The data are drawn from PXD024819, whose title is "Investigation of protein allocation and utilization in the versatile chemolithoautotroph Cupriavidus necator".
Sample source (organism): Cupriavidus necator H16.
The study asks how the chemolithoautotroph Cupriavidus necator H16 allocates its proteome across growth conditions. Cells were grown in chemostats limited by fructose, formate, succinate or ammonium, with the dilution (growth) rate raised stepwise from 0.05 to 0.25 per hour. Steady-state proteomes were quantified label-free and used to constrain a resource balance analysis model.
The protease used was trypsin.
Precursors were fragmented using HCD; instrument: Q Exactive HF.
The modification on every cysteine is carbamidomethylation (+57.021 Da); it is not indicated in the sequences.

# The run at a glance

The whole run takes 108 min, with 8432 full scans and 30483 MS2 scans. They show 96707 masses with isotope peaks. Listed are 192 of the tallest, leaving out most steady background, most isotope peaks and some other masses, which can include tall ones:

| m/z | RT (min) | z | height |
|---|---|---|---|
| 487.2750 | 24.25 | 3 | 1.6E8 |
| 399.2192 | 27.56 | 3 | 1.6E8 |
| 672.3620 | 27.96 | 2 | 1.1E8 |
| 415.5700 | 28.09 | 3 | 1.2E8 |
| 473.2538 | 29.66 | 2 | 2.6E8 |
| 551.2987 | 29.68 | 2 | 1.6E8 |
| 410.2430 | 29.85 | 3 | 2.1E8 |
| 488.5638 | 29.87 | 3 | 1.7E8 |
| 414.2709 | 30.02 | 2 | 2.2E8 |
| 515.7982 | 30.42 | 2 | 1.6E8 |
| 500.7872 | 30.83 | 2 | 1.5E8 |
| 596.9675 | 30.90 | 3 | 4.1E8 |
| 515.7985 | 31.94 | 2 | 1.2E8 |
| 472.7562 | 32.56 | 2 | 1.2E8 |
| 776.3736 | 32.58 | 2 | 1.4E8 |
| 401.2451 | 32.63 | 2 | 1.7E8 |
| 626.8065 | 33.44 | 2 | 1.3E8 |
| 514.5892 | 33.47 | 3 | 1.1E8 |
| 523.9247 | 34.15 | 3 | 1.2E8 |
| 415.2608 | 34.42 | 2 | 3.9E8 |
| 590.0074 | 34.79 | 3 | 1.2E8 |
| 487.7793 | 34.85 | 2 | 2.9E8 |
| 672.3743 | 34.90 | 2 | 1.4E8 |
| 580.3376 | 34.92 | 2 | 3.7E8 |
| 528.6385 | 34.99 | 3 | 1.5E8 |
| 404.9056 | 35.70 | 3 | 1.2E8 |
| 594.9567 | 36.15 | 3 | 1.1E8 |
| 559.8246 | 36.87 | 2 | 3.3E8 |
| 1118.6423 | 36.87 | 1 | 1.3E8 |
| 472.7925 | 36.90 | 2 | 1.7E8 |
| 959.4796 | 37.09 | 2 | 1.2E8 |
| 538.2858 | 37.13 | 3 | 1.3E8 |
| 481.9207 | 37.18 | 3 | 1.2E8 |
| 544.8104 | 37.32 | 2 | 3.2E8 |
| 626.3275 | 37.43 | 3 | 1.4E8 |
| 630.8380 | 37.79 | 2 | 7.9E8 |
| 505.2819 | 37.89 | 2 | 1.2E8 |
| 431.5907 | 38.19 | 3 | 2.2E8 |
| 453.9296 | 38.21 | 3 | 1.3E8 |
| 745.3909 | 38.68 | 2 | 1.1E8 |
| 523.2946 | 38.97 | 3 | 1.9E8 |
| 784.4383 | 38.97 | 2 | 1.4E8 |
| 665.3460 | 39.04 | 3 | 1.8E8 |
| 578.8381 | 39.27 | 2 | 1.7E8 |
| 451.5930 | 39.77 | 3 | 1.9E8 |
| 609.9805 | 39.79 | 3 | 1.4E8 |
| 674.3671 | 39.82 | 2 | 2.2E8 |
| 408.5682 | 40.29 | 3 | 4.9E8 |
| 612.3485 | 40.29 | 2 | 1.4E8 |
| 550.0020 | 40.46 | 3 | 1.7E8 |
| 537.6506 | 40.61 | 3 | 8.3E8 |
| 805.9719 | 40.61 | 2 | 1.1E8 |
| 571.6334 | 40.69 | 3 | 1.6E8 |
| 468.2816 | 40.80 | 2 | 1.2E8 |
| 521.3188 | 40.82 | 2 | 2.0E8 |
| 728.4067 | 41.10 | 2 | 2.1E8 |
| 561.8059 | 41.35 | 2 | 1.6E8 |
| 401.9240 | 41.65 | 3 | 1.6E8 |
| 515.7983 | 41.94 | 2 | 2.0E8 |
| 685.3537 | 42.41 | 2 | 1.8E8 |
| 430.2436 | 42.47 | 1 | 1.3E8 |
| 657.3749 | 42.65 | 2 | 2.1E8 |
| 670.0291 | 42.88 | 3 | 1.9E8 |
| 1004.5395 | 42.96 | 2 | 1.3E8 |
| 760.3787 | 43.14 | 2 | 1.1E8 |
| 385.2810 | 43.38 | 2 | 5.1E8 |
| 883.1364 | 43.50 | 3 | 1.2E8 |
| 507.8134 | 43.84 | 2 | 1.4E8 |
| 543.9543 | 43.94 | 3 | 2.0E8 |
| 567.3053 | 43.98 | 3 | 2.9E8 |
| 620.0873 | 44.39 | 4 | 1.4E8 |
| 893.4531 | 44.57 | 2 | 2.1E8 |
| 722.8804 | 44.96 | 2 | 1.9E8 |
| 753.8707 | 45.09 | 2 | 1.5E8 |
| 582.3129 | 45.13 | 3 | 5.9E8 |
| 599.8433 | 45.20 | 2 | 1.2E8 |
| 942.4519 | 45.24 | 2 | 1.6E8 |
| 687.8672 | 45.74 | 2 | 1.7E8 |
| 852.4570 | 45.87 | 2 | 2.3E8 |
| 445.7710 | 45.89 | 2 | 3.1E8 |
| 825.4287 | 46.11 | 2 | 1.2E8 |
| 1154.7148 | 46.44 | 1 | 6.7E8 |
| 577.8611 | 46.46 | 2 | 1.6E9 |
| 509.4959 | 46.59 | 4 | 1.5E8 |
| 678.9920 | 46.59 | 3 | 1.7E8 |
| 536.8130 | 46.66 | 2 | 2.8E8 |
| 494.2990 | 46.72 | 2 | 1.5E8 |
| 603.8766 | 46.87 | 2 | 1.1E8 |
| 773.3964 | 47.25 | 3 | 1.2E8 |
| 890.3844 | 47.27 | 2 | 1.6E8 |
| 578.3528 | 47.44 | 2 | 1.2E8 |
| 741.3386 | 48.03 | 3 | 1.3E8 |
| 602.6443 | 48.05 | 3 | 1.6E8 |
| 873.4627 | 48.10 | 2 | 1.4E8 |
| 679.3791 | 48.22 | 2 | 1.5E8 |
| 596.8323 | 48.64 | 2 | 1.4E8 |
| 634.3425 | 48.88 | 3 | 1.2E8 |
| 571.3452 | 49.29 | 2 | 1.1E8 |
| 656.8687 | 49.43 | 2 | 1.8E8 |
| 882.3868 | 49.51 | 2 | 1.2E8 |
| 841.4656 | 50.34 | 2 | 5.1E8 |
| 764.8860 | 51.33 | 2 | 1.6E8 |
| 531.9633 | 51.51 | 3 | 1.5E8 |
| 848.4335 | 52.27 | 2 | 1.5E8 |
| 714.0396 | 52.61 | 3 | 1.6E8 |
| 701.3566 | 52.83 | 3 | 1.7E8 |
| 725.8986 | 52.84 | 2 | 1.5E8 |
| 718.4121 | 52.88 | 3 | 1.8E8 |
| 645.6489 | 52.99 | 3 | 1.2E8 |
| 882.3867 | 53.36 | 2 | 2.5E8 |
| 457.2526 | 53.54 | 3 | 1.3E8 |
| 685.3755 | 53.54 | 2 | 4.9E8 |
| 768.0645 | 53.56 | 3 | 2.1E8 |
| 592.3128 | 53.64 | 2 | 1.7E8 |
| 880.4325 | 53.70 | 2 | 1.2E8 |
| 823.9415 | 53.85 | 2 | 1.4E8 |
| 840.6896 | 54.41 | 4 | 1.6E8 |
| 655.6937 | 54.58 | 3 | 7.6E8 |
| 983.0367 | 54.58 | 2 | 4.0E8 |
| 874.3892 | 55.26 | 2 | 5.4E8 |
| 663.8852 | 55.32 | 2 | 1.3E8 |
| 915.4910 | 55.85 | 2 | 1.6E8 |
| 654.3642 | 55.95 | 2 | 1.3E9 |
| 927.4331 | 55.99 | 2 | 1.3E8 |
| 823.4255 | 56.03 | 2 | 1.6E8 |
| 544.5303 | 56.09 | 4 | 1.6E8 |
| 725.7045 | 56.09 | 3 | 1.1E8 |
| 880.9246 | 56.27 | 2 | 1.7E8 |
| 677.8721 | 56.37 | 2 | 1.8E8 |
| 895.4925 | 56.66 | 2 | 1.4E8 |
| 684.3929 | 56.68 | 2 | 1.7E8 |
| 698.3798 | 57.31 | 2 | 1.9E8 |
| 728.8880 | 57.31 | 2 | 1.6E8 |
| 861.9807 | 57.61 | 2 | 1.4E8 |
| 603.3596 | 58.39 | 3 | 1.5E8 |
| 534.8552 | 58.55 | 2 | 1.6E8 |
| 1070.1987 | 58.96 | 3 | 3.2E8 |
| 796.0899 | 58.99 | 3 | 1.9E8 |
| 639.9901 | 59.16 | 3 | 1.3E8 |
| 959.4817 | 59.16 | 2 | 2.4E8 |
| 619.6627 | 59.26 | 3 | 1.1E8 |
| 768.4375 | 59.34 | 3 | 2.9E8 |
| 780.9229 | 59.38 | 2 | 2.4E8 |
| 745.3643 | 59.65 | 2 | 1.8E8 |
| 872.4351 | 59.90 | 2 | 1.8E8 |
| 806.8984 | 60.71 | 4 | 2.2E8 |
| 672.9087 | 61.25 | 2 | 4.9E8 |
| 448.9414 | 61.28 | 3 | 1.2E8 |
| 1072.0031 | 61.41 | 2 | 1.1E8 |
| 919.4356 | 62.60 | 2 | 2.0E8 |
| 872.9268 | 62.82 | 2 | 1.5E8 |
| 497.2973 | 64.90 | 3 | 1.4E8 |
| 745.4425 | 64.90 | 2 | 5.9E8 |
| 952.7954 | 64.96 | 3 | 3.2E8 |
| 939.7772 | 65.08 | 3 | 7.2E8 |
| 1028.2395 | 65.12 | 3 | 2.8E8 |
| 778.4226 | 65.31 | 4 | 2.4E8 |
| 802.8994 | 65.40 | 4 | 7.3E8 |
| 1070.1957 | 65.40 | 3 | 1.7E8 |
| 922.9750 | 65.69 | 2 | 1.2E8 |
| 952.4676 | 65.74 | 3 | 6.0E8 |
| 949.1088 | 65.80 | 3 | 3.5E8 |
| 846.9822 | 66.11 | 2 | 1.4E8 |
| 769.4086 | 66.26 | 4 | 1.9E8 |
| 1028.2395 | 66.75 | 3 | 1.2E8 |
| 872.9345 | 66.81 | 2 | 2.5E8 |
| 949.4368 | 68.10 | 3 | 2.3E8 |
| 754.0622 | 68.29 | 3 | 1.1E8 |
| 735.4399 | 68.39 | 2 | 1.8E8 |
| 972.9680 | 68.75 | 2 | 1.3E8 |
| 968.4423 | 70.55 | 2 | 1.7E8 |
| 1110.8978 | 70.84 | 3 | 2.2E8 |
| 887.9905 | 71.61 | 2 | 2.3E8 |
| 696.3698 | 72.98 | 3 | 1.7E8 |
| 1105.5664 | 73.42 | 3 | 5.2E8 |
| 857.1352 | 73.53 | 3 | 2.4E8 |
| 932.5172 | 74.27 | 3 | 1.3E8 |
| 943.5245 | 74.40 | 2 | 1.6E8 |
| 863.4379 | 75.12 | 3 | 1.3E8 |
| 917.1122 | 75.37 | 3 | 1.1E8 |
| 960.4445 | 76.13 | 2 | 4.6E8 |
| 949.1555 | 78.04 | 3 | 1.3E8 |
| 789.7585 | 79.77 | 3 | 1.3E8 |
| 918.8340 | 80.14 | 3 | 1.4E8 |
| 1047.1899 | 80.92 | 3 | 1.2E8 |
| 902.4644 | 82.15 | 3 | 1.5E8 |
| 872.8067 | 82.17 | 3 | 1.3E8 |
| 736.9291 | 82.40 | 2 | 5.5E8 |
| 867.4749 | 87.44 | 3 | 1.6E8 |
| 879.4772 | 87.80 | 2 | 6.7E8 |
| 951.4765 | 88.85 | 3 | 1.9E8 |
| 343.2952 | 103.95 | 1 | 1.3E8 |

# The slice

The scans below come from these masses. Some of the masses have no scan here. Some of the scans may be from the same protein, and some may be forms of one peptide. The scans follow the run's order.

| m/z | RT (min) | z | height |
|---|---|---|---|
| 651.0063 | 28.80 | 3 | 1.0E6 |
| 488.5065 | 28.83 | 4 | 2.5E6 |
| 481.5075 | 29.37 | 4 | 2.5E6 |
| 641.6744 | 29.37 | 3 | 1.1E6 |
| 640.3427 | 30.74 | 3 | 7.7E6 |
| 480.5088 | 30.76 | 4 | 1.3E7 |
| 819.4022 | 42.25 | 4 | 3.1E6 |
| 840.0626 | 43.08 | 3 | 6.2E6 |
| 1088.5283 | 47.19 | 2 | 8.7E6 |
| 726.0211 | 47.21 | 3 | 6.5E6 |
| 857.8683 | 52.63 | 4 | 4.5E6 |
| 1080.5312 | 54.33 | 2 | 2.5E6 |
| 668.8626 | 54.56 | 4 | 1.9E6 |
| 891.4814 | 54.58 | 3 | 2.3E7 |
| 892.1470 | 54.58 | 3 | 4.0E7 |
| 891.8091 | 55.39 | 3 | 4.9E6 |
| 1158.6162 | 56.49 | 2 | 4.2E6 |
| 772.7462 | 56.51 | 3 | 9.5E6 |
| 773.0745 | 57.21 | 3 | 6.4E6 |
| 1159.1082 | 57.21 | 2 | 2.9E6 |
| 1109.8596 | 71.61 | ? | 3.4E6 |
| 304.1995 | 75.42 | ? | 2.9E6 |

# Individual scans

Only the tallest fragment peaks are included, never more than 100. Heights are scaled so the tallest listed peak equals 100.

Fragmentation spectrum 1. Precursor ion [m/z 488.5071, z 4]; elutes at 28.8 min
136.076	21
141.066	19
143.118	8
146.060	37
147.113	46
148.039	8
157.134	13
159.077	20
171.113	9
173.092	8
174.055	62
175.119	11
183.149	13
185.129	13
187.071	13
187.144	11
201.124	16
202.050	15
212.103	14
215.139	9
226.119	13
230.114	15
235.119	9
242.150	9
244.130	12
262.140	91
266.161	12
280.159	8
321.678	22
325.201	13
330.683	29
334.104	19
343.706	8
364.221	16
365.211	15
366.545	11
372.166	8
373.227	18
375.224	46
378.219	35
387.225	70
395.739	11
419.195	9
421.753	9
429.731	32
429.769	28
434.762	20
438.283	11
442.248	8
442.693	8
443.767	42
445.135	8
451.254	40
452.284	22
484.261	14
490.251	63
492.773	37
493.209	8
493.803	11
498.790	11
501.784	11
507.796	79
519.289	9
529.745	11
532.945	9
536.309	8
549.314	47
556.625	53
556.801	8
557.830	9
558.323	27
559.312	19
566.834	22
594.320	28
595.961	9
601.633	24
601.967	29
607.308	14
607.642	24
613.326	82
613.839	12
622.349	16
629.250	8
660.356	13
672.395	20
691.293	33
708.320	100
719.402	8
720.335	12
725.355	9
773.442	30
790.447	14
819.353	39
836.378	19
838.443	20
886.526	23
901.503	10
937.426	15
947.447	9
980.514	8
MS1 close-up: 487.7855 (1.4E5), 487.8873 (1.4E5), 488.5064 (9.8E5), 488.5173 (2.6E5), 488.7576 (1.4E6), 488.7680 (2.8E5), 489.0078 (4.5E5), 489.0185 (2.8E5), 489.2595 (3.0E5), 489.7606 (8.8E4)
Ranked matches:
1. LPARPHTLQTQW[Dioxidation]DIDK - fairly confident
Assigned peaks: 708.32 y5, 262.14 y2, 507.80 b9^2, 387.23 b7^2, 490.25 y4, 549.31 b10-18^2, 375.22 y3, 147.11 y1, 443.77 b8^2, 819.35 y6-17, 378.22 b7-18^2, 691.29 y5-17, 773.44 b7, 558.32 b10^2, 886.53 b8, 672.40 b6, 434.76 b8-18^2, 559.31 internal PARPH, 836.38 y6, 334.10 internal W[Dioxidation]D, 622.35 b11^2, 230.11 internal QT, 937.43 y7, 212.10 internal QT-18, 325.20 internal PAR, 183.15 a2, 660.36 internal PARPHT, 244.13 y2-18, 613.84 b11-17^2, 498.79 b9-18^2, 187.14 internal TL-28, 438.28 b4, 215.14 internal TL, 242.15 internal LQ, 235.12 internal PH

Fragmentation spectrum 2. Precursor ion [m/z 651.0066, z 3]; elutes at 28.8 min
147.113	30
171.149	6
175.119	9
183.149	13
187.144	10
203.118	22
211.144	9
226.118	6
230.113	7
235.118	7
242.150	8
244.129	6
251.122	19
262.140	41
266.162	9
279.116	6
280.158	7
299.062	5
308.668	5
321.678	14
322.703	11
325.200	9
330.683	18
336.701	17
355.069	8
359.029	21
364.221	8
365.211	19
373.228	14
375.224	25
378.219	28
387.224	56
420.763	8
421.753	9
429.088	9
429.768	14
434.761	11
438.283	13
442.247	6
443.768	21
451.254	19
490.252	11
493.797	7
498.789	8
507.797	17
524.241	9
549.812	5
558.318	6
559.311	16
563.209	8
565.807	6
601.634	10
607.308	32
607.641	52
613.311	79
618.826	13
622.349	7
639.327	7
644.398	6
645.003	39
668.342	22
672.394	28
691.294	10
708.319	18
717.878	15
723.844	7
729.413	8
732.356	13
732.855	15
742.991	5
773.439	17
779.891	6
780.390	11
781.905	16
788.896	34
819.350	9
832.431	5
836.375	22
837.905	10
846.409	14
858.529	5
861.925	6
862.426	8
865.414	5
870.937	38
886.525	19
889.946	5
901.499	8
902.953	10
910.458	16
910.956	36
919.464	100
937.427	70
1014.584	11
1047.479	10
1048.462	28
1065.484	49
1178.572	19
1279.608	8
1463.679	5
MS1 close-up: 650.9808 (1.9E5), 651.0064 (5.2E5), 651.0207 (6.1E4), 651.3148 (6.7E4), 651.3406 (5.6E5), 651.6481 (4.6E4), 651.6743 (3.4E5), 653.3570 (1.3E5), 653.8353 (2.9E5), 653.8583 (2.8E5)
The same neutral mass as scan 1, in a different charge state and at about the same time. Recurring here: scan 1's b11^2, y1, y2, y3, y4, y5, y6 and y7.
Ranked matches:
1. LPARPHTLQTQW[Dioxidation]DIDK - fairly confident
Assigned peaks: 919.46 y15^2, 613.31 y15^3, 937.43 y7, 387.22 b7^2, 1065.48 y8, 262.14 y2, 645.00 p-18^3, 870.94 y14^2, 910.96 y15-17^2, 788.90 b13^2, 147.11 y1, 1048.46 y8-17, 672.39 b6, 378.22 b7-18^2, 375.22 y3, 836.38 y6, 443.77 b8^2, 1178.57 y9, 886.53 b8, 708.32 y5, 507.80 b9^2, 336.70 b6^2, 773.44 b7, 559.31 internal PARPH, 910.46 y15-18^2, 183.15 a2, 438.28 b4, 434.76 b8-18^2, 780.39 b13-17^2, 490.25 y4, 1014.58 b9, 1047.48 y8-18, 691.29 y5-17, 902.95 b15^2, 524.24 y8-18^2, 819.35 y6-17, 325.20 internal PAR, 211.14 b2, 242.15 internal LQ, 862.43 y14-17^2, 1279.61 y10, 563.21 internal TQW[Dioxidation]D, 498.79 b9-18^2, 622.35 b11^2, 235.12 internal PH, 230.11 internal QT, 644.40 a6, 861.93 y14-18^2, 244.13 y2-18, 558.32 b10^2, 779.89 b13-18^2, 858.53 a8

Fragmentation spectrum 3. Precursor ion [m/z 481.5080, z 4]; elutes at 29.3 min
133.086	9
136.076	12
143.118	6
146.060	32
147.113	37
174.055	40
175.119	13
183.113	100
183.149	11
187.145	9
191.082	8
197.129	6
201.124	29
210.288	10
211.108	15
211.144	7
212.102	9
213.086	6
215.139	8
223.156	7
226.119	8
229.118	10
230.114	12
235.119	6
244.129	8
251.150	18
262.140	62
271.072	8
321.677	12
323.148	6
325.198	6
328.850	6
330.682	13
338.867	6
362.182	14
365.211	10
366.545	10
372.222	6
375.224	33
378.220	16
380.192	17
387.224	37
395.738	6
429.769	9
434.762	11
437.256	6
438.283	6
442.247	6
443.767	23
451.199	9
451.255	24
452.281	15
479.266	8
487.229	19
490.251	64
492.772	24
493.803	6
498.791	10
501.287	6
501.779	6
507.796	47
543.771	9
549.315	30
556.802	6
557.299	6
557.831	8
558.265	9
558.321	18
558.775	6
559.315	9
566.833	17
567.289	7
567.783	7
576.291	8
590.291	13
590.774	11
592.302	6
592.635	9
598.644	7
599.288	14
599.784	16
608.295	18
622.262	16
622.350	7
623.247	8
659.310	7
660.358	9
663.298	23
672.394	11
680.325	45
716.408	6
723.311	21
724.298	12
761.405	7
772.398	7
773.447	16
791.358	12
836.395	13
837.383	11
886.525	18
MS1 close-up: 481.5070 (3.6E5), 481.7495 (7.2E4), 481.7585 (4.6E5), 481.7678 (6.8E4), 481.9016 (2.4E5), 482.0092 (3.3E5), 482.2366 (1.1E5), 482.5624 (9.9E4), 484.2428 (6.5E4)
Against scan 2, the neutral mass is about 28.00 Da lighter. The peaks in common include scan 2's b8^2, b9^2, b10^2, b11^2, y1, y2, y3 and y4. Shifted by that mass: scan 2's y5 to 680.33.
Ranked matches:
1. LPARPHTLQTQW[Trp->Kynurenin]DIDK - fairly confident
Assigned peaks: 490.25 y4, 262.14 y2, 507.80 b9^2, 680.33 y5, 387.22 b7^2, 147.11 y1, 375.22 y3, 549.32 b10-18^2, 443.77 b8^2, 663.30 y5-17, 558.32 b10^2, 886.53 b8, 378.22 b7-18^2, 773.45 b7, 791.36 y6-17, 434.76 b8-18^2, 672.39 b6, 183.15 a2, 498.79 b9-18^2, 660.36 internal PARPHT, 244.13 y2-18, 211.14 b2, 622.35 b11^2, 438.28 b4, 338.87 b9^3, 325.20 internal PAR

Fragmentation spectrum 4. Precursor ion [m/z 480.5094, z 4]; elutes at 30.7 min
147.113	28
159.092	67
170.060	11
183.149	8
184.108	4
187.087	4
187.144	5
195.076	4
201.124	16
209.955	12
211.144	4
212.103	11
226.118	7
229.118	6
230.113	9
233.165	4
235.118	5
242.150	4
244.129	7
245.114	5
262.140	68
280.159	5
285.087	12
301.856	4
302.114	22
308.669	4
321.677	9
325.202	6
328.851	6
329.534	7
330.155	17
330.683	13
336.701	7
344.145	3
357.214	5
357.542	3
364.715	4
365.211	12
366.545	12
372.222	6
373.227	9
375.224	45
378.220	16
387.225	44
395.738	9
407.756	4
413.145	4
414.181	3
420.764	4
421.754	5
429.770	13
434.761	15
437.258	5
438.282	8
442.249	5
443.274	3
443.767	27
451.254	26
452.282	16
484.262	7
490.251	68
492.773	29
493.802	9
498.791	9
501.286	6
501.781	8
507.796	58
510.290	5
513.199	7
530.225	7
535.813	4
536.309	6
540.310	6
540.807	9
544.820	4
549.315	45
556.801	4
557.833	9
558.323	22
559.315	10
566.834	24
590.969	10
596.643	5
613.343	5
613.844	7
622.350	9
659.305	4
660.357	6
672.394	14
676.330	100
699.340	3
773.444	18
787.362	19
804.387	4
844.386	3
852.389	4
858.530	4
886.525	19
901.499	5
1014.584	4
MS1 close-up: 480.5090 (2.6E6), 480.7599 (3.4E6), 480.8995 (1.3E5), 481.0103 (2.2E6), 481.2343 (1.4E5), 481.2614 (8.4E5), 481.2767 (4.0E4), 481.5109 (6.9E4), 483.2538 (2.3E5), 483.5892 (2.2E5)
Relative to scan 3, the neutral mass is about 3.99 Da lighter. The peaks in common include scan 3's b8^2, b9^2, b10^2, b11^2, y1, y2, y3 and y4. Shifted by that mass: scan 3's y5 to 676.33.
Ranked matches:
1. LPARPHTLQTQWDIDK - confident
Assigned peaks: 676.33 y5, 490.25 y4, 262.14 y2, 159.09 immonium W, 507.80 b9^2, 375.22 y3, 549.32 b10-18^2, 387.23 b7^2, 147.11 y1, 443.77 b8^2, 558.32 b10^2, 302.11 internal WD, 787.36 y6-17, 886.53 b8, 773.44 b7, 330.16 y5-17^2, 378.22 b7-18^2, 201.12 internal DI-28, 434.76 b8-18^2, 672.39 b6, 212.10 internal QT-18, 622.35 b11^2, 498.79 b9-18^2, 230.11 internal QT, 183.15 a2, 438.28 b4, 244.13 y2-18, 530.23 internal WDID, 336.70 b6^2, 613.84 b11-18^2+i, 229.12 internal DI, 660.36 internal PARPHT, 245.11 y2-17, 357.21 y3-18, 235.12 internal PH, 613.34 b11-18^2, 1014.58 b9, 858.53 a8, 659.31 y5-17, 804.39 y6, 211.14 b2, 242.15 internal LQ, 344.15 internal DID

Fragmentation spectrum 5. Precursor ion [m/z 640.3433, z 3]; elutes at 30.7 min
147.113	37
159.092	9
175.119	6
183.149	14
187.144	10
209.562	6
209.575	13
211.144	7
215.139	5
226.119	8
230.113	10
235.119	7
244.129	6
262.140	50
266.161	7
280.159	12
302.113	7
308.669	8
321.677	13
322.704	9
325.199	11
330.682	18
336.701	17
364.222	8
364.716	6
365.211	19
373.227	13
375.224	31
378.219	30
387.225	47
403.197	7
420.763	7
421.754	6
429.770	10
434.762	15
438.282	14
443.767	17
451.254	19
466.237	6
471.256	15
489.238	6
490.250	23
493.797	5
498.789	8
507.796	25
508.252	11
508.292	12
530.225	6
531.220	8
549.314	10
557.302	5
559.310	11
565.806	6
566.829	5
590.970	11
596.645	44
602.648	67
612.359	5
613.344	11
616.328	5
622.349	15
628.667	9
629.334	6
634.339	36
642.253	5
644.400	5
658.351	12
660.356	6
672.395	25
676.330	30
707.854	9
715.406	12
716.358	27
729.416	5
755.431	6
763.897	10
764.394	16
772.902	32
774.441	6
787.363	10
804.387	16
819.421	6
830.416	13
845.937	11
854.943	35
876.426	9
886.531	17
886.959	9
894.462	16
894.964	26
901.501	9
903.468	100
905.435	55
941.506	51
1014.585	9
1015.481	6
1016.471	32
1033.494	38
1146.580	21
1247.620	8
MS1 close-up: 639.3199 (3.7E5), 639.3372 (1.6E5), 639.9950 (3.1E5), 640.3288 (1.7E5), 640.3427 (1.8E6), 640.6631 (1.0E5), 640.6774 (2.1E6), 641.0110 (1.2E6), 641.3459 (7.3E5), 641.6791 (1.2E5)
Same neutral mass as scan 4, at another charge and at about the same time. The peaks in common include that scan's b9^2, b11^2, y1, y2, y3, y4, y5 and y6.
Ranked matches:
1. LPARPHTLQTQWDIDK - confident
Assigned peaks: 903.47 y15^2, 602.65 y15^3, 905.44 y7, 262.14 y2, 387.23 b7^2, 1033.49 y8, 147.11 y1, 634.34 p-18^3, 854.94 y14^2, 772.90 b13^2, 1016.47 y8-17, 375.22 y3, 378.22 b7-18^2, 676.33 y5, 894.96 y15-17^2, 672.40 b6, 507.80 b9^2, 490.25 y4, 1146.58 y9, 443.77 b8^2, 886.53 b8, 336.70 b6^2, 804.39 y6, 764.39 b13-17^2, 894.46 y15-18^2, 434.76 b8-18^2, 471.26 internal LQTQ, 622.35 b11^2, 183.15 a2, 438.28 b4, 613.34 b11-18^2, 845.94 y14-18^2, 325.20 internal PAR, 559.31 internal PARPH, 763.90 b13-18^2, 187.14 internal TL-28, 230.11 internal QT, 787.36 y6-17, 549.31 b10-18^2, 1014.59 b9, 886.96 b15^2, 159.09 immonium W, 531.22 internal TQWD, 1247.62 y10, 498.79 b9-18^2, 235.12 internal PH, 211.14 b2, 302.11 internal WD, 660.36 internal PARPHT, 1015.48 y8-18, 244.13 y2-18, 819.42 y13^2, 530.23 internal WDID, 755.43 b7-18, 215.14 internal TL, 644.40 a6

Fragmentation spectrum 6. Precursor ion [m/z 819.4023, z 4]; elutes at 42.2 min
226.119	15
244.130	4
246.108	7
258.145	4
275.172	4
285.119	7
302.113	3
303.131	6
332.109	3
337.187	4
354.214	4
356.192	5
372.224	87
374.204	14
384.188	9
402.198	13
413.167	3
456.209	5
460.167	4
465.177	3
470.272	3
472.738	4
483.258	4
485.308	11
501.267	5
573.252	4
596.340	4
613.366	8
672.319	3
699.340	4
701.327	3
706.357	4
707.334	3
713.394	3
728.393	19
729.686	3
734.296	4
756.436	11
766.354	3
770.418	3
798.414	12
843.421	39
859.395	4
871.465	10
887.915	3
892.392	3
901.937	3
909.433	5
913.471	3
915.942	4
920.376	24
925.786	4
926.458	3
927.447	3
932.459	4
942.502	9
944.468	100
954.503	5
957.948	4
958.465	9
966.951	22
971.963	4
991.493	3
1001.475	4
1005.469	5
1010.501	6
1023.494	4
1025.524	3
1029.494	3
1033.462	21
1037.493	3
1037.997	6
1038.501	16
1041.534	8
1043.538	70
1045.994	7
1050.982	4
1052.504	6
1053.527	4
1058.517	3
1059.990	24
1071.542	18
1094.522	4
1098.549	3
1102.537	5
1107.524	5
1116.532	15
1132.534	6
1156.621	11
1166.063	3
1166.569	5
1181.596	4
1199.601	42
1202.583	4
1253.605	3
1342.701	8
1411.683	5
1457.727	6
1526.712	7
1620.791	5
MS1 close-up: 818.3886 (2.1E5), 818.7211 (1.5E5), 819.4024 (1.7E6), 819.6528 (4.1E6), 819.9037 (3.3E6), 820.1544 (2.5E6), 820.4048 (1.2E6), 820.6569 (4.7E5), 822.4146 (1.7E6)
Ranked matches:
1. TGSGVVVRN[Deamidated]AEQPDDKYDWIVTDDQLPQK - confident
Assigned peaks: 944.47 y8, 372.22 y3, 1043.54 y9, 1199.60 b12, 843.42 y7, 1059.99 b19^2, 966.95 b18^2, 728.39 y6, 1071.54 b11, 1038.50 y17^2, 226.12 internal QP, 1116.53 b20^2, 374.20 a5, 402.20 b5, 756.44 b8, 1156.62 y10, 485.31 y4, 871.47 b9, 384.19 b5-18, 958.47 y24^3, 942.50 b10, 613.37 y5, 1342.70 y11, 1526.71 b15, 246.11 b3, 285.12 b4-18, 1010.50 y26^3, 1457.73 y12, 303.13 b4, 456.21 internal PDDK, 1166.57 b21^2+i, 1107.52 b20-18^2, 1411.68 b14, 1102.54 y18^2, 1620.79 y13, 909.43 b17^2, 501.27 b6, 596.34 y5-17, 957.95 b18-18^2, 472.74 y8^2, 1181.60 b12-18, 354.21 y3-18, 460.17 internal TDDQ, 275.17 y2, 932.46 y15^2, 1053.53 b11-18, 1050.98 b19-18^2, 244.13 internal DK, 734.30 internal PDDKYD, 258.15 y2-17, 483.26 b6-18, 991.49 y25^3, 1029.49 y17-18^2, 1025.52 y9-18, 926.46 y8-18, 302.11 internal DW, 1058.52 y28^3, 470.27 internal VVRN[Deamidated], 465.18 internal YDW, 927.45 y8-17, 332.11 internal TDD, 1166.06 b21^2

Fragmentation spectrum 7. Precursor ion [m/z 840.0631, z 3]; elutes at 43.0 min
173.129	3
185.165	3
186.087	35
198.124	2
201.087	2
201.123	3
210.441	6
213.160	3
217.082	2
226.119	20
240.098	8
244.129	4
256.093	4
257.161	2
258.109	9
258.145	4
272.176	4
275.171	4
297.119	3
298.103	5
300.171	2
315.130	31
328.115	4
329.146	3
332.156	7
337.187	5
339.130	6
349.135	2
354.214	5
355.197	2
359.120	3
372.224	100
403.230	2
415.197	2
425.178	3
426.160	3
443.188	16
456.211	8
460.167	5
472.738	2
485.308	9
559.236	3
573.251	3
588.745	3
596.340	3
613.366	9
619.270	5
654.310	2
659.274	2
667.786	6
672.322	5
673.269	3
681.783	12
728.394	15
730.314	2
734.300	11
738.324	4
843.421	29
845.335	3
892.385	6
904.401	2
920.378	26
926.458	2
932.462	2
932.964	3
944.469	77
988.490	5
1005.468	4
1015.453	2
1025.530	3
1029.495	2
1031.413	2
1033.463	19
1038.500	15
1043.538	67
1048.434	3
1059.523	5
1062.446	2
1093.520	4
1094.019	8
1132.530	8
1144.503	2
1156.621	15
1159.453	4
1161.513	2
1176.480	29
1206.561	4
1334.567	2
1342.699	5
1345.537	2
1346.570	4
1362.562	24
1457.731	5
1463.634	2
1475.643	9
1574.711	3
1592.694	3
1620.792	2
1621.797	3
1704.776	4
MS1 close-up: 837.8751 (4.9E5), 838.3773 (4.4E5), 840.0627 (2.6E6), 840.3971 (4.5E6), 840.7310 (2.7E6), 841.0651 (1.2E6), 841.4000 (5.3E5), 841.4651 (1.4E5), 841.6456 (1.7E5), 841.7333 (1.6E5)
Compared with scan 6, the neutral mass is about 756.41 Da lighter. Recurring here: that scan's y8^2, y9, y10, y11, y12, y13, y15^2 and y17^2. Shifted by that mass, divided by the ion's charge: scan 6's b10 to 186.09 (b2 here), b11 to 315.13 (b3 here), b12 to 443.19 (b4 here), b18^2 to 588.75 (b10^2 here), b19^2 to 681.78 (b11^2 here).
Ranked matches:
1. NAEQPDDKYDWIVTDDQLPQK - confident
Assigned peaks: 372.22 y3, 944.47 y8, 1043.54 y9, 186.09 b2, 315.13 b3, 843.42 y7, 1176.48 b10, 1362.56 b11, 226.12 internal QP, 443.19 b4, 728.39 y6, 1038.50 y17^2, 1156.62 y10, 681.78 b11^2, 734.30 internal PDDKYD, 485.31 y4, 258.11 internal EQ, 1475.64 b12, 613.37 y5, 1094.02 y18-17^2, 240.10 internal EQ-18, 456.21 internal PDDK, 1342.70 y11, 298.10 b3-17, 354.21 y3-18, 619.27 internal PDDKY, 460.17 internal TDDQ, 1457.73 y12, 275.17 y2, 1093.52 y18-18^2, 1159.45 b10-17, 244.13 internal DK, 258.15 y2-17, 272.18 internal WI-28, 328.12 internal PDD, 738.32 b12^2, 596.34 y5-17, 173.13 internal VT-28, 329.15 internal AEQ, 673.27 b11-17^2, 185.17 internal IV-28, 201.12 internal VT, 1025.53 y9-18, 1574.71 b13, 932.96 y15^2+i, 359.12 internal DDQ, 426.16 b4-17, 213.16 internal IV, 1621.80 y13+i, 588.75 b10^2, 425.18 b4-18, 297.12 b3-18, 1620.79 y13, 1029.50 y17-18^2, 926.46 y8-18, 201.09 internal AE, 415.20 a4, 355.20 y3-17, 1345.54 b11-17, 472.74 y8^2, 217.08 internal TD, 198.12 internal QP-28, 1334.57 a11, 257.16 y2-18, 300.17 internal WI, 932.46 y15^2

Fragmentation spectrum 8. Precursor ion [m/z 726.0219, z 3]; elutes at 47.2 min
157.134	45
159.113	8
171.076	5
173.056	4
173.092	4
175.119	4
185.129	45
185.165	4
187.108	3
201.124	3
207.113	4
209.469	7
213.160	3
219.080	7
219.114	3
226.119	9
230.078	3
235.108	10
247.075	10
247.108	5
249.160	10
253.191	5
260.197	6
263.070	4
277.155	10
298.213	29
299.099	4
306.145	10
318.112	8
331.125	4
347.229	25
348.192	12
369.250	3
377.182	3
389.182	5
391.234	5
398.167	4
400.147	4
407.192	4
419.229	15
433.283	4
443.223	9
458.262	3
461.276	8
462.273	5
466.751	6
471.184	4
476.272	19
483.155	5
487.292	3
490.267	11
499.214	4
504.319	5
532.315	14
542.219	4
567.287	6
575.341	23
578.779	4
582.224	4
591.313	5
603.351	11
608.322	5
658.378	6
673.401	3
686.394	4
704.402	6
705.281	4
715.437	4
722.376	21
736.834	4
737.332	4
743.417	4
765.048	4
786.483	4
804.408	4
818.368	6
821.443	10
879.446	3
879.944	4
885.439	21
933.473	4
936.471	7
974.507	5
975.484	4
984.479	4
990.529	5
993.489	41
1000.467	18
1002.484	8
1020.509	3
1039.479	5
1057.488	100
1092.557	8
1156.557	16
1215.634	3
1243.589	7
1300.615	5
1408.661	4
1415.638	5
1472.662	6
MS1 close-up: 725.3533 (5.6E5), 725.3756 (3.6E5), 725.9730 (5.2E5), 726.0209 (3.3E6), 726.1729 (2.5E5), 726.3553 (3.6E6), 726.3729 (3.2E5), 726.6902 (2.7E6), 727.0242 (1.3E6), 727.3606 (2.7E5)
Ranked matches:
1. AIIYAATGN[Deamidated]GSVGDYM[Oxidation]VESLK - confident
Assigned peaks: 1057.49 y9, 185.13 b2, 157.13 a2, 993.49 y9-64, 298.21 b3, 347.23 y3, 575.34 y5, 885.44 y7, 722.38 y6, 476.27 y4, 1000.47 y8, 1156.56 y10, 419.23 internal IYAA, 532.32 b5, 348.19 internal IYA, 603.35 b6, 821.44 y7-64, 249.16 internal IY-28, 235.11 internal YA, 277.16 internal IY, 306.15 internal YAA, 443.22 y7^2, 1092.56 y10-64, 1002.48 b11-18, 461.28 b4, 159.11 internal SV-28, 1243.59 y11, 936.47 y8-64, 658.38 y6-64, 1472.66 y14, 704.40 b7, 260.20 y2, 1415.64 y13, 1039.48 y9-18, 504.32 a5, 1300.62 y12, 483.16 internal GDYM[Oxidation], 933.47 b10, 578.78 y10^2, 207.11 internal YA-28, 1408.66 y14-64, 737.33 y14^2+i, 331.13 internal TGN[Deamidated]G, 173.09 internal AT, 173.06 internal GN[Deamidated], 433.28 a4, 736.83 y14^2, 407.19 internal YAAT, 686.39 b7-18, 201.12 internal SL, 1020.51 b11, 458.26 y4-18, 187.11 internal SV, 230.08 internal GN[Deamidated]G

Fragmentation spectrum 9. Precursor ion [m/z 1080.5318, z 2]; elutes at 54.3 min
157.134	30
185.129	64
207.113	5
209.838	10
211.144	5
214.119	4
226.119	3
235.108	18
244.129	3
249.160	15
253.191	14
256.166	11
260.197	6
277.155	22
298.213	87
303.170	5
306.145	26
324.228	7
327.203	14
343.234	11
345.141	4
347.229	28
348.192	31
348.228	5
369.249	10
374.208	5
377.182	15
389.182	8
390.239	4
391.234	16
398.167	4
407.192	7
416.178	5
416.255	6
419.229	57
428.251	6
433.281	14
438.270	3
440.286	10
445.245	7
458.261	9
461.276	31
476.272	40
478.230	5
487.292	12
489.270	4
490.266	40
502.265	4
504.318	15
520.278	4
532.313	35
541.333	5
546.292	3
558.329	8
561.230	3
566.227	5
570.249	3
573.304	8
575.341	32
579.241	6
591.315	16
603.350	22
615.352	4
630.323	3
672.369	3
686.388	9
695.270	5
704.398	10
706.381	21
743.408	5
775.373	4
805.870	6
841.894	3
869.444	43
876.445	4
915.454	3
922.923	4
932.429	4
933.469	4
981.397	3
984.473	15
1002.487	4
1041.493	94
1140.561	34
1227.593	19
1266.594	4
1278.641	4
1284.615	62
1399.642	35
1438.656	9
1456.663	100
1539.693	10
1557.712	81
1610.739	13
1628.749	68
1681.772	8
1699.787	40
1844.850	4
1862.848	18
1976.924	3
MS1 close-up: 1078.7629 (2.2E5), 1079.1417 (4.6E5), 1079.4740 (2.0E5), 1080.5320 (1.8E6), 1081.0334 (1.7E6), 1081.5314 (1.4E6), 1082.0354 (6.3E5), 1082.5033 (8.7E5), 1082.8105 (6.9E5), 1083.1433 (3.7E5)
Relative to scan 8, the neutral mass is about 15.99 Da lighter. The peaks in common include scan 8's b5, b6, b7, b10, y2, y3, y4 and y5. Moved by the same mass: scan 8's y6 to 706.38, y7 to 869.44, y8 to 984.47, y9 to 1041.49, y10 to 1140.56.
Ranked matches:
1. AIIYAATGN[Deamidated]GSVGDYMVESLK - confident
Assigned peaks: 1456.66 y14, 1041.49 y9, 298.21 b3, 1557.71 y15, 1628.75 y16, 185.13 b2, 1284.62 y12, 419.23 internal IYAA, 869.44 y7, 476.27 y4, 1699.79 y17, 1399.64 y13, 532.31 b5, 1140.56 y10, 575.34 y5, 348.19 internal IYA, 461.28 b4, 157.13 a2, 347.23 y3, 306.15 internal YAA, 277.16 internal IY, 603.35 b6, 706.38 y6, 1227.59 y11, 1862.85 y18, 235.11 internal YA, 249.16 internal IY-28, 504.32 a5, 984.47 y8, 433.28 a4, 1610.74 y16-18, 704.40 b7, 1539.69 y15-18, 686.39 b7-18, 1438.66 y14-18, 458.26 y4-18, 1681.77 y17-18, 407.19 internal YAAT, 260.20 y2, 805.87 y16-18^2, 743.41 b8-18, 207.11 internal YA-28, 922.92 y18-18^2, 345.14 internal ATGN[Deamidated], 390.24 internal IIY, 933.47 b10, 1844.85 y18-18, 1266.59 y12-18, 876.45 b9, 1002.49 b11-18, 226.12 internal AAT-18, 244.13 internal AAT, 915.45 b10-18

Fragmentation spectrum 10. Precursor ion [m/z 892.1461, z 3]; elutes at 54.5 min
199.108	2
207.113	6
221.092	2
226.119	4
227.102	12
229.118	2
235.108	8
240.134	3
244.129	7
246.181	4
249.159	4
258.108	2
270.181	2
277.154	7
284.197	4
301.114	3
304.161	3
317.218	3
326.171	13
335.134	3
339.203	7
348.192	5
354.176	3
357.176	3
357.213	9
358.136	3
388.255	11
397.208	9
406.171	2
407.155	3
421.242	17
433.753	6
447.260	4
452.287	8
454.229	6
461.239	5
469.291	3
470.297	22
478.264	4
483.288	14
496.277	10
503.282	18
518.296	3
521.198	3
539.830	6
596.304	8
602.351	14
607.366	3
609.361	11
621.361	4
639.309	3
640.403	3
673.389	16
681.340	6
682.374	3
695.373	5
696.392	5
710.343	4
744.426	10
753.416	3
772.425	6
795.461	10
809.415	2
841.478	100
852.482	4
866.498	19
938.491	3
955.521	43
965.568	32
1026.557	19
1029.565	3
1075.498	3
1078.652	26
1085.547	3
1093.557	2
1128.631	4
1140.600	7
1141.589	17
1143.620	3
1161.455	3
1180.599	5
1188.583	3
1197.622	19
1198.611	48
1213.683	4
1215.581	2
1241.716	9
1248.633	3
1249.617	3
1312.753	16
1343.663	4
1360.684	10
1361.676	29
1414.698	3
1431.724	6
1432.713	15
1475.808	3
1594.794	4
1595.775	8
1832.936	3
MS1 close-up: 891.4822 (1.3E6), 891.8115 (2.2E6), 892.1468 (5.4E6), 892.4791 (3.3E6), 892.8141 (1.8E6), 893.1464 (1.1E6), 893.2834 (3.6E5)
Ranked matches:
1. IDKLPEVAVLYAYGN[Deamidated]ANPAAVDAAVK via the M+1 peak - fairly confident
Assigned peaks: 841.48 y9, 1198.61 y13, 955.52 y10, 965.57 b9, 1361.68 y14, 1078.65 b10, 470.30 b4, 866.50 b8, 1026.56 y11, 503.28 y5, 421.24 y9^2, 1141.59 y12, 673.39 y7, 1312.75 b12, 1432.71 y15, 483.29 b9^2, 602.35 y6, 326.17 internal PEV, 227.10 internal PE, 609.36 internal PEVAVL, 388.26 y4, 744.43 y8, 496.28 internal PEVAV, 795.46 b7, 1241.72 b11, 397.21 internal PEVA, 357.21 b3, 1595.78 y16, 452.29 b4-18, 235.11 internal YA, 244.13 internal DK, 339.20 b3-18, 277.15 internal LY, 207.11 internal YA-28, 433.75 b8^2, 454.23 internal PAAVD, 539.83 b10^2, 681.34 y14^2, 1180.60 y13-18, 348.19 internal LYA, 696.39 b6, 249.16 internal LY-28, 478.26 y10^2, 246.18 y2, 447.26 internal AVLY, 284.20 internal AVL, 621.36 b11^2, 1343.66 y14-18, 240.13 internal PAA, 317.22 y3, 358.14 internal GN[Deamidated]AN, 357.18 internal AAVD, 1475.81 b13, 301.11 internal N[Deamidated]AN, 354.18 internal ANPA, 938.49 y10-17, 1414.70 y15-18, 1832.94 b17, 407.16 internal AYGN[Deamidated], 1093.56 y22-18^2, 221.09 internal YG, 258.11 internal DAA, 229.12 b2, 270.18 internal VAV, 199.11 internal PE-28

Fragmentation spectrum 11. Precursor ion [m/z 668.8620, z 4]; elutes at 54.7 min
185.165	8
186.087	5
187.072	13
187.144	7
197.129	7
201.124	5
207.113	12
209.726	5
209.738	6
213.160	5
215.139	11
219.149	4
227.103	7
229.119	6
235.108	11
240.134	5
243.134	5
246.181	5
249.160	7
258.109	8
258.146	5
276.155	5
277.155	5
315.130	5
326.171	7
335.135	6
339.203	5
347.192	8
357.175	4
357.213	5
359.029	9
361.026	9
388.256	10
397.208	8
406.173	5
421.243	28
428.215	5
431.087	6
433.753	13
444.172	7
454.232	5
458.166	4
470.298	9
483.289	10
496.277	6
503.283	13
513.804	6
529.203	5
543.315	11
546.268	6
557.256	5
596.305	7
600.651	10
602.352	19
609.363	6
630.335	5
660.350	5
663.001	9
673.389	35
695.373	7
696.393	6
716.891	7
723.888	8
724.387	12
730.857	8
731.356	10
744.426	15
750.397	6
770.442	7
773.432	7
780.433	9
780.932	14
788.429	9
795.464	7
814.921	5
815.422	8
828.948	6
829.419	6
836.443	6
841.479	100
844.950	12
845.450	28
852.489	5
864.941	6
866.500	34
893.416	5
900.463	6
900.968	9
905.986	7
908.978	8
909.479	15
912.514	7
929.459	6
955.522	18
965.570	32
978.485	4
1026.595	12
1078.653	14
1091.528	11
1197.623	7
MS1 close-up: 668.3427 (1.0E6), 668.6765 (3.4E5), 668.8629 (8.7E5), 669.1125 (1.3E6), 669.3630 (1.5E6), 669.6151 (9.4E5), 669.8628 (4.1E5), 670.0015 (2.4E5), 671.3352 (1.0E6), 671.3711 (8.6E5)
Ranked matches:
1. IDKLPEVAVLYAYGNANPAAVDAAVK - confident
Assigned peaks: 841.48 y9, 673.39 y7, 866.50 b8, 965.57 b9, 421.24 y9^2, 602.35 y6, 955.52 y10, 744.43 y8, 1078.65 b10, 503.28 y5, 187.07 internal DA, 433.75 b8^2, 207.11 internal YA-28, 235.11 internal YA, 388.26 y4, 483.29 b9^2, 470.30 b4, 258.11 internal DAA, 397.21 internal PEVA, 185.17 internal VL-28, 1197.62 y13, 249.16 internal LY-28, 795.46 b7, 326.17 internal PEV, 227.10 internal PE, 496.28 internal PEVAV, 335.14 internal YGN, 696.39 b6, 229.12 b2, 609.36 internal PEVAVL, 201.12 a2, 277.16 internal LY, 213.16 internal VL, 246.18 y2, 240.13 internal PAA, 339.20 b3-18, 357.21 b3, 186.09 internal NA, 406.17 internal AYGN, 454.23 internal PAAVD, 357.18 internal AAVD

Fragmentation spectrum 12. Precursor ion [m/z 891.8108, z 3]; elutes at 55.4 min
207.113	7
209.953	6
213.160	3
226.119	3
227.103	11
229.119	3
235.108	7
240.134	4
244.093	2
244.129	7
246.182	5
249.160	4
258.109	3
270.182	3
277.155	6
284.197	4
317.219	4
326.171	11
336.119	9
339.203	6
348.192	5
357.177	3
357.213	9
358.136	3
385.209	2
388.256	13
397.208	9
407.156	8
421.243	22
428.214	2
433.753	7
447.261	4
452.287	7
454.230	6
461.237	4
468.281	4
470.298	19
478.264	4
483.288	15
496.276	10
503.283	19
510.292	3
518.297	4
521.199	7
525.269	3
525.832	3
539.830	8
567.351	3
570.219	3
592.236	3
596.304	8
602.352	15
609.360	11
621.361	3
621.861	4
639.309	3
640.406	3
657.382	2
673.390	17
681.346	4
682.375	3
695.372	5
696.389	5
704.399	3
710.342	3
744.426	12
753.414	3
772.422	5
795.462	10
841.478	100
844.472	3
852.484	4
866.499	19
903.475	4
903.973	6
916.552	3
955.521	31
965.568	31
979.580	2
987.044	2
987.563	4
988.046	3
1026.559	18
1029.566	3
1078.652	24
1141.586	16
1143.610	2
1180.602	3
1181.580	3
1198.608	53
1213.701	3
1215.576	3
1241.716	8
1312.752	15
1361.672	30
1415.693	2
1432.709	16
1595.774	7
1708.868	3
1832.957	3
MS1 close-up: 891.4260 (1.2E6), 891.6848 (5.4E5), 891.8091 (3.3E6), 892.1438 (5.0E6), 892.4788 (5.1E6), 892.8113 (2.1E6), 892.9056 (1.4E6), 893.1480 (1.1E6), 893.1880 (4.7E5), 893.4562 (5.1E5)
Against scan 11, the neutral mass is about 0.99 Da heavier. Recurring here: that scan's y4, y5, y6, y7, y8, y9, y9^2 and y10. Moved by the same mass: that scan's y13 to 1198.61.
Ranked matches:
1. IDKLPEVAVLYAYGN[Deamidated]ANPAAVDAAVK - confident
Assigned peaks: 841.48 y9, 1198.61 y13, 965.57 b9, 955.52 y10, 1361.67 y14, 1078.65 b10, 421.24 y9^2, 470.30 b4, 503.28 y5, 866.50 b8, 1026.56 y11, 673.39 y7, 1141.59 y12, 1432.71 y15, 483.29 b9^2, 1312.75 b12, 602.35 y6, 388.26 y4, 744.43 y8, 227.10 internal PE, 326.17 internal PEV, 609.36 internal PEVAVL, 496.28 internal PEVAV, 795.46 b7, 357.21 b3, 397.21 internal PEVA, 336.12 internal YGN[Deamidated], 1241.72 b11, 539.83 b10^2, 407.16 internal AYGN[Deamidated], 1595.77 y16, 433.75 b8^2, 244.13 internal DK, 207.11 internal YA-28, 452.29 b4-18, 235.11 internal YA, 454.23 internal PAAVD, 277.16 internal LY, 339.20 b3-18, 348.19 internal LYA, 246.18 y2, 696.39 b6, 240.13 internal PAA, 249.16 internal LY-28, 681.35 y14^2, 468.28 internal KLPE, 478.26 y10^2, 284.20 internal AVL, 317.22 y3, 447.26 internal AVLY, 621.86 b11^2+i, 1181.58 y13-17, 357.18 internal AAVD, 213.16 internal VL, 621.36 b11^2, 525.27 internal PAAVDA, 229.12 b2, 1832.96 b17, 1180.60 y13-18, 1708.87 y17, 270.18 internal VAV, 358.14 internal GN[Deamidated]AN, 567.35 b5, 258.11 internal DAA, 244.09 internal GN[Deamidated]A, 1415.69 y15-17

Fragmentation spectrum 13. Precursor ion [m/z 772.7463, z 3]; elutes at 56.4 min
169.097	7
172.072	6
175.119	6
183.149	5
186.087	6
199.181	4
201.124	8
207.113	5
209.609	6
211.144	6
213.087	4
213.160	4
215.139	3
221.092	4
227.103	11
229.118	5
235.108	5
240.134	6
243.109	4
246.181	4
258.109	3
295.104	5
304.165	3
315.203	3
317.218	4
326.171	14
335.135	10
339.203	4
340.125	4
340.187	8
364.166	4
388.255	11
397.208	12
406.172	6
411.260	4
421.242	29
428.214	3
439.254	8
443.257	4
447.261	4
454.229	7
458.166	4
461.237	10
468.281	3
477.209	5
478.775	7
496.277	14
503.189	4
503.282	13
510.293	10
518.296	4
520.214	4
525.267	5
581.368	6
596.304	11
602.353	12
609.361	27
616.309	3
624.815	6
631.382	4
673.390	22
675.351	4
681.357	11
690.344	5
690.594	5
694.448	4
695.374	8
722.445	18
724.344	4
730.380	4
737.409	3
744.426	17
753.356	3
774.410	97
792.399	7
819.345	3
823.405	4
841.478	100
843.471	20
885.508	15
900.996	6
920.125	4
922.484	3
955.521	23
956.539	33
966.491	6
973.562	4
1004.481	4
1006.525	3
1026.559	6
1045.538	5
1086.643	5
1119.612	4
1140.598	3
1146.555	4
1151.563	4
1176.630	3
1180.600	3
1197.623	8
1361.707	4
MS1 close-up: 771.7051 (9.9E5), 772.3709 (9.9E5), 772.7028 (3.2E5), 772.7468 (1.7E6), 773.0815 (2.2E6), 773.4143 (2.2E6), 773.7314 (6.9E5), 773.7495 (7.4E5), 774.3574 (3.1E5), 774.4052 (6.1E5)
Against scan 11, this peptide measures about 356.20 Da lighter. The peaks in common include that scan's y5, y6, y7, y8, y9, y9^2, y10 and y13. Shifted by that mass: that scan's b6 to 340.19 (b3 here), b7 to 439.25 (b4 here), b8 to 510.29 (b5 here), b9 to 609.36 (b6 here), b10 to 722.45 (b7 here).
Ranked matches:
1. LPEVAVLYAYGNANPAAVDAAVK - confident
Assigned peaks: 841.48 y9, 956.54 b9, 421.24 y9^2, 609.36 b6, 955.52 y10, 673.39 y7, 722.45 b7, 744.43 y8, 885.51 b8, 326.17 internal PEV, 496.28 internal PEVAV, 503.28 y5, 397.21 internal PEVA, 602.35 y6, 388.26 y4, 227.10 internal PE, 510.29 b5, 335.14 internal YGN, 340.19 b3, 439.25 b4, 201.12 internal EV-28, 1197.62 y13, 454.23 internal PAAVD, 169.10 internal PA, 211.14 b2, 172.07 internal GN, 1026.56 y11, 581.37 a6, 240.13 internal PAA, 186.09 internal NA, 406.17 internal AYGN, 229.12 internal EV, 235.11 internal YA, 207.11 internal YA-28, 183.15 a2, 525.27 internal PAAVDA, 221.09 internal YG, 339.20 internal PAAV, 1361.71 b13, 246.18 y2, 694.45 a7, 411.26 a4, 317.22 y3, 243.11 internal GNA, 447.26 internal AVLY, 213.16 internal VL, 1119.61 b10, 1176.63 b11, 1180.60 y13-17, 1140.60 y12, 258.11 internal DAA

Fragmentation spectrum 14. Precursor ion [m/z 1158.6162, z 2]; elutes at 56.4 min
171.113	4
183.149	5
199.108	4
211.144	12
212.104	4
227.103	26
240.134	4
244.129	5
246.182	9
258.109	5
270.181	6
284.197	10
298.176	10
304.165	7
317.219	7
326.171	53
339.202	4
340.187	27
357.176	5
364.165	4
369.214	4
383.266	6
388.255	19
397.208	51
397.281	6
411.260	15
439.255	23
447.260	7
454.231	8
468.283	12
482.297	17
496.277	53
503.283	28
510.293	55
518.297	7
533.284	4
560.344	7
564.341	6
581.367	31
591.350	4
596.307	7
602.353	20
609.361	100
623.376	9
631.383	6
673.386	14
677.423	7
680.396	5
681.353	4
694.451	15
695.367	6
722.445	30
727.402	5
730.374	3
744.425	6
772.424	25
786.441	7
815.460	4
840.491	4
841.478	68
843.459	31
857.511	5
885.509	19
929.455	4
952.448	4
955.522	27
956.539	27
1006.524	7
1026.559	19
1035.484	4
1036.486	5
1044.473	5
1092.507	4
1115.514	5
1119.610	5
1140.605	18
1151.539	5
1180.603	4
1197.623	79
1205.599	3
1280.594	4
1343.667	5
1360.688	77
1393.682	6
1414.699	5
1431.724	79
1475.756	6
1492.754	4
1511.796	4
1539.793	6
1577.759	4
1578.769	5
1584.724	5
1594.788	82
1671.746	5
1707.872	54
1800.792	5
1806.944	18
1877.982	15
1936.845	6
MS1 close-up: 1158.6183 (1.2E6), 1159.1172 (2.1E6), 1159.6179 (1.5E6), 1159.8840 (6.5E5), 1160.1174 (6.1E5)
The same neutral mass as scan 13, in a different charge state and at about the same time. The peaks in common include that scan's y6, y7, y8, y9, y10, y11, y12 and y13.
Ranked matches:
1. LPEVAVLYAYGNANPAAVDAAVK - confident
Assigned peaks: 609.36 b6, 1594.79 y16, 1431.72 y15, 1197.62 y13, 1360.69 y14, 841.48 y9, 510.29 b5, 1707.87 y17, 496.28 internal PEVAV, 326.17 internal PEV, 397.21 internal PEVA, 581.37 a6, 722.45 b7, 503.28 y5, 956.54 b9, 340.19 b3, 955.52 y10, 227.10 internal PE, 439.26 b4, 602.35 y6, 885.51 b8, 388.26 y4, 1026.56 y11, 1806.94 y18, 1140.61 y12, 482.30 a5, 1877.98 y19, 411.26 a4, 694.45 a7, 673.39 y7, 211.14 b2, 284.20 internal AVL, 246.18 y2, 454.23 internal PAAVD, 447.26 internal AVLY, 317.22 y3, 383.27 internal VAVL, 270.18 internal VAV, 744.43 y8, 1475.76 b14, 183.15 a2, 1119.61 b10, 727.40 y8-17, 357.18 internal AAVD, 857.51 a8, 1343.67 y14-17, 1414.70 y15-17, 1578.77 y16-17+i, 258.11 internal DAA, 591.35 b6-18, 1577.76 y16-17, 339.20 internal PAAV, 240.13 internal PAA, 1180.60 y13-17, 171.11 internal VA, 199.11 internal PE-28, 212.10 internal NP

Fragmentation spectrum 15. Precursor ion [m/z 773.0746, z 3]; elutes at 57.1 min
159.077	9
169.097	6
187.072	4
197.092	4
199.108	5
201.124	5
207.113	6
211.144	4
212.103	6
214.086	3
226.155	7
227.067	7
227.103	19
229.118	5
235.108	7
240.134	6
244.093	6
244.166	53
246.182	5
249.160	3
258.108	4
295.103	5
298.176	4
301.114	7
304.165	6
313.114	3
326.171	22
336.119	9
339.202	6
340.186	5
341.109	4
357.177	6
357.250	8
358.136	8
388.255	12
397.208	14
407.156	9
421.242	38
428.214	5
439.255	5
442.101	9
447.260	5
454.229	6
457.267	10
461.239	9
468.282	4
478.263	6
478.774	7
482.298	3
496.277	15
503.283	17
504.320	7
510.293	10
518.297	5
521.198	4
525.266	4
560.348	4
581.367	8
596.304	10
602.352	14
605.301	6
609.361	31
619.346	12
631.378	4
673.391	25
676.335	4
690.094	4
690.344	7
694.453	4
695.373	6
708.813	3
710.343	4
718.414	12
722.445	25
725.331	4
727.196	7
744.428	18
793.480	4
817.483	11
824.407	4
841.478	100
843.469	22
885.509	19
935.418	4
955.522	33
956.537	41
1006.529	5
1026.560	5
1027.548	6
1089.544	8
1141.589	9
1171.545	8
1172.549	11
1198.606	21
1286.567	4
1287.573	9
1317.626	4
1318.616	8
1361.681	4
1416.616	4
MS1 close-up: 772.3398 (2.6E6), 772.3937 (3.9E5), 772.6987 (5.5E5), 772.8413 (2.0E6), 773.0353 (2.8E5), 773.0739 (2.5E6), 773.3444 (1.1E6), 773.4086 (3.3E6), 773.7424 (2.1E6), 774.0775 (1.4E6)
Against scan 14, this peptide measures about 0.98 Da heavier. The peaks in common include that scan's y4, y5, y6, y7, y8, y9, y10 and y11. Shifted by that mass: scan 14's y12 to 1141.59, y13 to 1198.61, y14 to 1361.68.
Ranked matches:
1. LPEVAVLYAYGN[Deamidated]ANPAAVDAAVK - confident
Assigned peaks: 841.48 y9, 956.54 b9, 421.24 y9^2, 955.52 y10, 609.36 b6, 722.45 b7, 673.39 y7, 326.17 internal PEV, 1198.61 y13, 227.10 internal PE, 885.51 b8, 744.43 y8, 503.28 y5, 496.28 internal PEVAV, 397.21 internal PEVA, 602.35 y6, 388.26 y4, 510.29 b5, 1141.59 y12, 159.08 internal N[Deamidated]A-28, 336.12 internal YGN[Deamidated], 407.16 internal AYGN[Deamidated], 581.37 a6, 358.14 internal GN[Deamidated]AN, 301.11 internal N[Deamidated]AN, 235.11 internal YA, 169.10 internal PA, 478.26 y10^2, 357.18 internal AAVD, 240.13 internal PAA, 244.09 internal GN[Deamidated]A, 207.11 internal YA-28, 454.23 internal PAAVD, 212.10 internal NP, 339.20 internal PAAV, 229.12 internal EV, 1026.56 y11, 439.26 b4, 199.11 internal PE-28, 201.12 internal EV-28, 447.26 internal AVLY, 340.19 b3, 246.18 y2, 187.07 internal N[Deamidated]A, 1361.68 y14, 258.11 internal DAA, 694.45 a7, 211.14 b2, 525.27 internal PAAVDA, 482.30 a5

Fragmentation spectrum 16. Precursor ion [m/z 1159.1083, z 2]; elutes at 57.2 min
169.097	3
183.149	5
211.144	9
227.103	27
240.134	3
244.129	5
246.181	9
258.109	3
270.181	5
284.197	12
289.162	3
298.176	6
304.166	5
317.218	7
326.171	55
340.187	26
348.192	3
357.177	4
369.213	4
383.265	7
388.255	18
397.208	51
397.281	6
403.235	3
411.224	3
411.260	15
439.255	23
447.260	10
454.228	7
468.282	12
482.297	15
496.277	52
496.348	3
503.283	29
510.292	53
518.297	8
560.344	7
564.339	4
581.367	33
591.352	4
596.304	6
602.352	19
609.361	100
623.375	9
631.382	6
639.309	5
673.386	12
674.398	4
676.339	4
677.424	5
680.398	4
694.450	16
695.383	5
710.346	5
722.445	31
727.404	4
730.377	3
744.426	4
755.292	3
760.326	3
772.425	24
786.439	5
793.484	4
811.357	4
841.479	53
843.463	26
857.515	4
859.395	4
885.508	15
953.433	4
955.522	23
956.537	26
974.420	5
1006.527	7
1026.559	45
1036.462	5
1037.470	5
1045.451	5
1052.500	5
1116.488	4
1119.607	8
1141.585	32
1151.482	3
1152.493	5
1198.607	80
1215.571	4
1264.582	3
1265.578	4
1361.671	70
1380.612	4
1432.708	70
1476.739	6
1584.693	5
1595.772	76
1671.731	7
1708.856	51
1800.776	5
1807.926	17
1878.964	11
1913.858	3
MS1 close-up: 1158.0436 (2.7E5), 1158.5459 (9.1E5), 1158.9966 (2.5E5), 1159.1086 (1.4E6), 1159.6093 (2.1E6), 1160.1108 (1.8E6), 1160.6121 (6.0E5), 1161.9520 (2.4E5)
The same neutral mass as scan 15, at another charge and at about the same time. The peaks in common include scan 15's y7, y8, y9, y10, y11, y12, y13 and y14.
Ranked matches:
1. LPEVAVLYAYGN[Deamidated]ANPAAVDAAVK - confident
Assigned peaks: 609.36 b6, 1198.61 y13, 1595.77 y16, 1361.67 y14, 1432.71 y15, 326.17 internal PEV, 841.48 y9, 510.29 b5, 496.28 internal PEVAV, 397.21 internal PEVA, 1708.86 y17, 1026.56 y11, 581.37 a6, 1141.59 y12, 722.45 b7, 503.28 y5, 227.10 internal PE, 340.19 b3, 956.54 b9, 955.52 y10, 439.26 b4, 602.35 y6, 388.26 y4, 1807.93 y18, 694.45 a7, 482.30 a5, 885.51 b8, 411.26 a4, 673.39 y7, 284.20 internal AVL, 1878.96 y19, 447.26 internal AVLY, 211.14 b2, 246.18 y2, 1119.61 b10, 454.23 internal PAAVD, 317.22 y3, 383.27 internal VAVL, 1476.74 b14, 183.15 a2, 270.18 internal VAV, 357.18 internal AAVD, 591.35 b6-18, 727.40 y8-17, 744.43 y8, 857.52 a8, 348.19 internal LYA, 169.10 internal PA, 240.13 internal PAA, 258.11 internal DAA

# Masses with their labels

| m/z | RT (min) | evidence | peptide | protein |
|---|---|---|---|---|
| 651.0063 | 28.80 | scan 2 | LPARPHTLQTQW[Dioxidation]DIDK | ansA |
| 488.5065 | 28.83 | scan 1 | LPARPHTLQTQW[Dioxidation]DIDK | ansA |
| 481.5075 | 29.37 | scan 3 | LPARPHTLQTQW[Trp->Kynurenin]DIDK | ansA |
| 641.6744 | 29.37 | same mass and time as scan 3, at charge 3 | LPARPHTLQTQW[Trp->Kynurenin]DIDK | ansA |
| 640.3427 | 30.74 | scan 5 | LPARPHTLQTQWDIDK | ansA |
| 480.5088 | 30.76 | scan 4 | LPARPHTLQTQWDIDK | ansA |
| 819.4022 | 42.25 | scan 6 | TGSGVVVRN[Deamidated]AEQPDDKYDWIVTDDQLPQK | ansA |
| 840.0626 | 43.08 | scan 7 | NAEQPDDKYDWIVTDDQLPQK | ansA |
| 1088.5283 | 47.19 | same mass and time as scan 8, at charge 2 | AIIYAATGN[Deamidated]GSVGDYM[Oxidation]VESLK | ansA |
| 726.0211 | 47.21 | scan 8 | AIIYAATGN[Deamidated]GSVGDYM[Oxidation]VESLK | ansA |
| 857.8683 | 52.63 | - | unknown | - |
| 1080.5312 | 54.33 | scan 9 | AIIYAATGN[Deamidated]GSVGDYMVESLK | ansA |
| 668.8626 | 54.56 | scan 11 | IDKLPEVAVLYAYGNANPAAVDAAVK | ansA |
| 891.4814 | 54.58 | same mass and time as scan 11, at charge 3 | IDKLPEVAVLYAYGNANPAAVDAAVK | ansA |
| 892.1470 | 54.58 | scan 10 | IDKLPEVAVLYAYGN[Deamidated]ANPAAVDAAVK via the M+1 peak | ansA |
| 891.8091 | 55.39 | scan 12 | IDKLPEVAVLYAYGN[Deamidated]ANPAAVDAAVK | ansA |
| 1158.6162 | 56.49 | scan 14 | LPEVAVLYAYGNANPAAVDAAVK | ansA |
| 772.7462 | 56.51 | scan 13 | LPEVAVLYAYGNANPAAVDAAVK | ansA |
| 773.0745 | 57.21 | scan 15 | LPEVAVLYAYGN[Deamidated]ANPAAVDAAVK | ansA |
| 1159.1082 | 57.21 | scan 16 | LPEVAVLYAYGN[Deamidated]ANPAAVDAAVK | ansA |
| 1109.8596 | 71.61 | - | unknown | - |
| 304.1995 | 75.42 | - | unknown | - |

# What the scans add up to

- Scans 1, 2, 3, 4, 5, 6, 7, 8, 9, 10, 11, 12, 13, 14, 15 and 16: 6 peptides of Asparaginase (ansA, Q0KAG0). These scans cover residues 240-281, 286-306 and 321-349 of its 374 residues.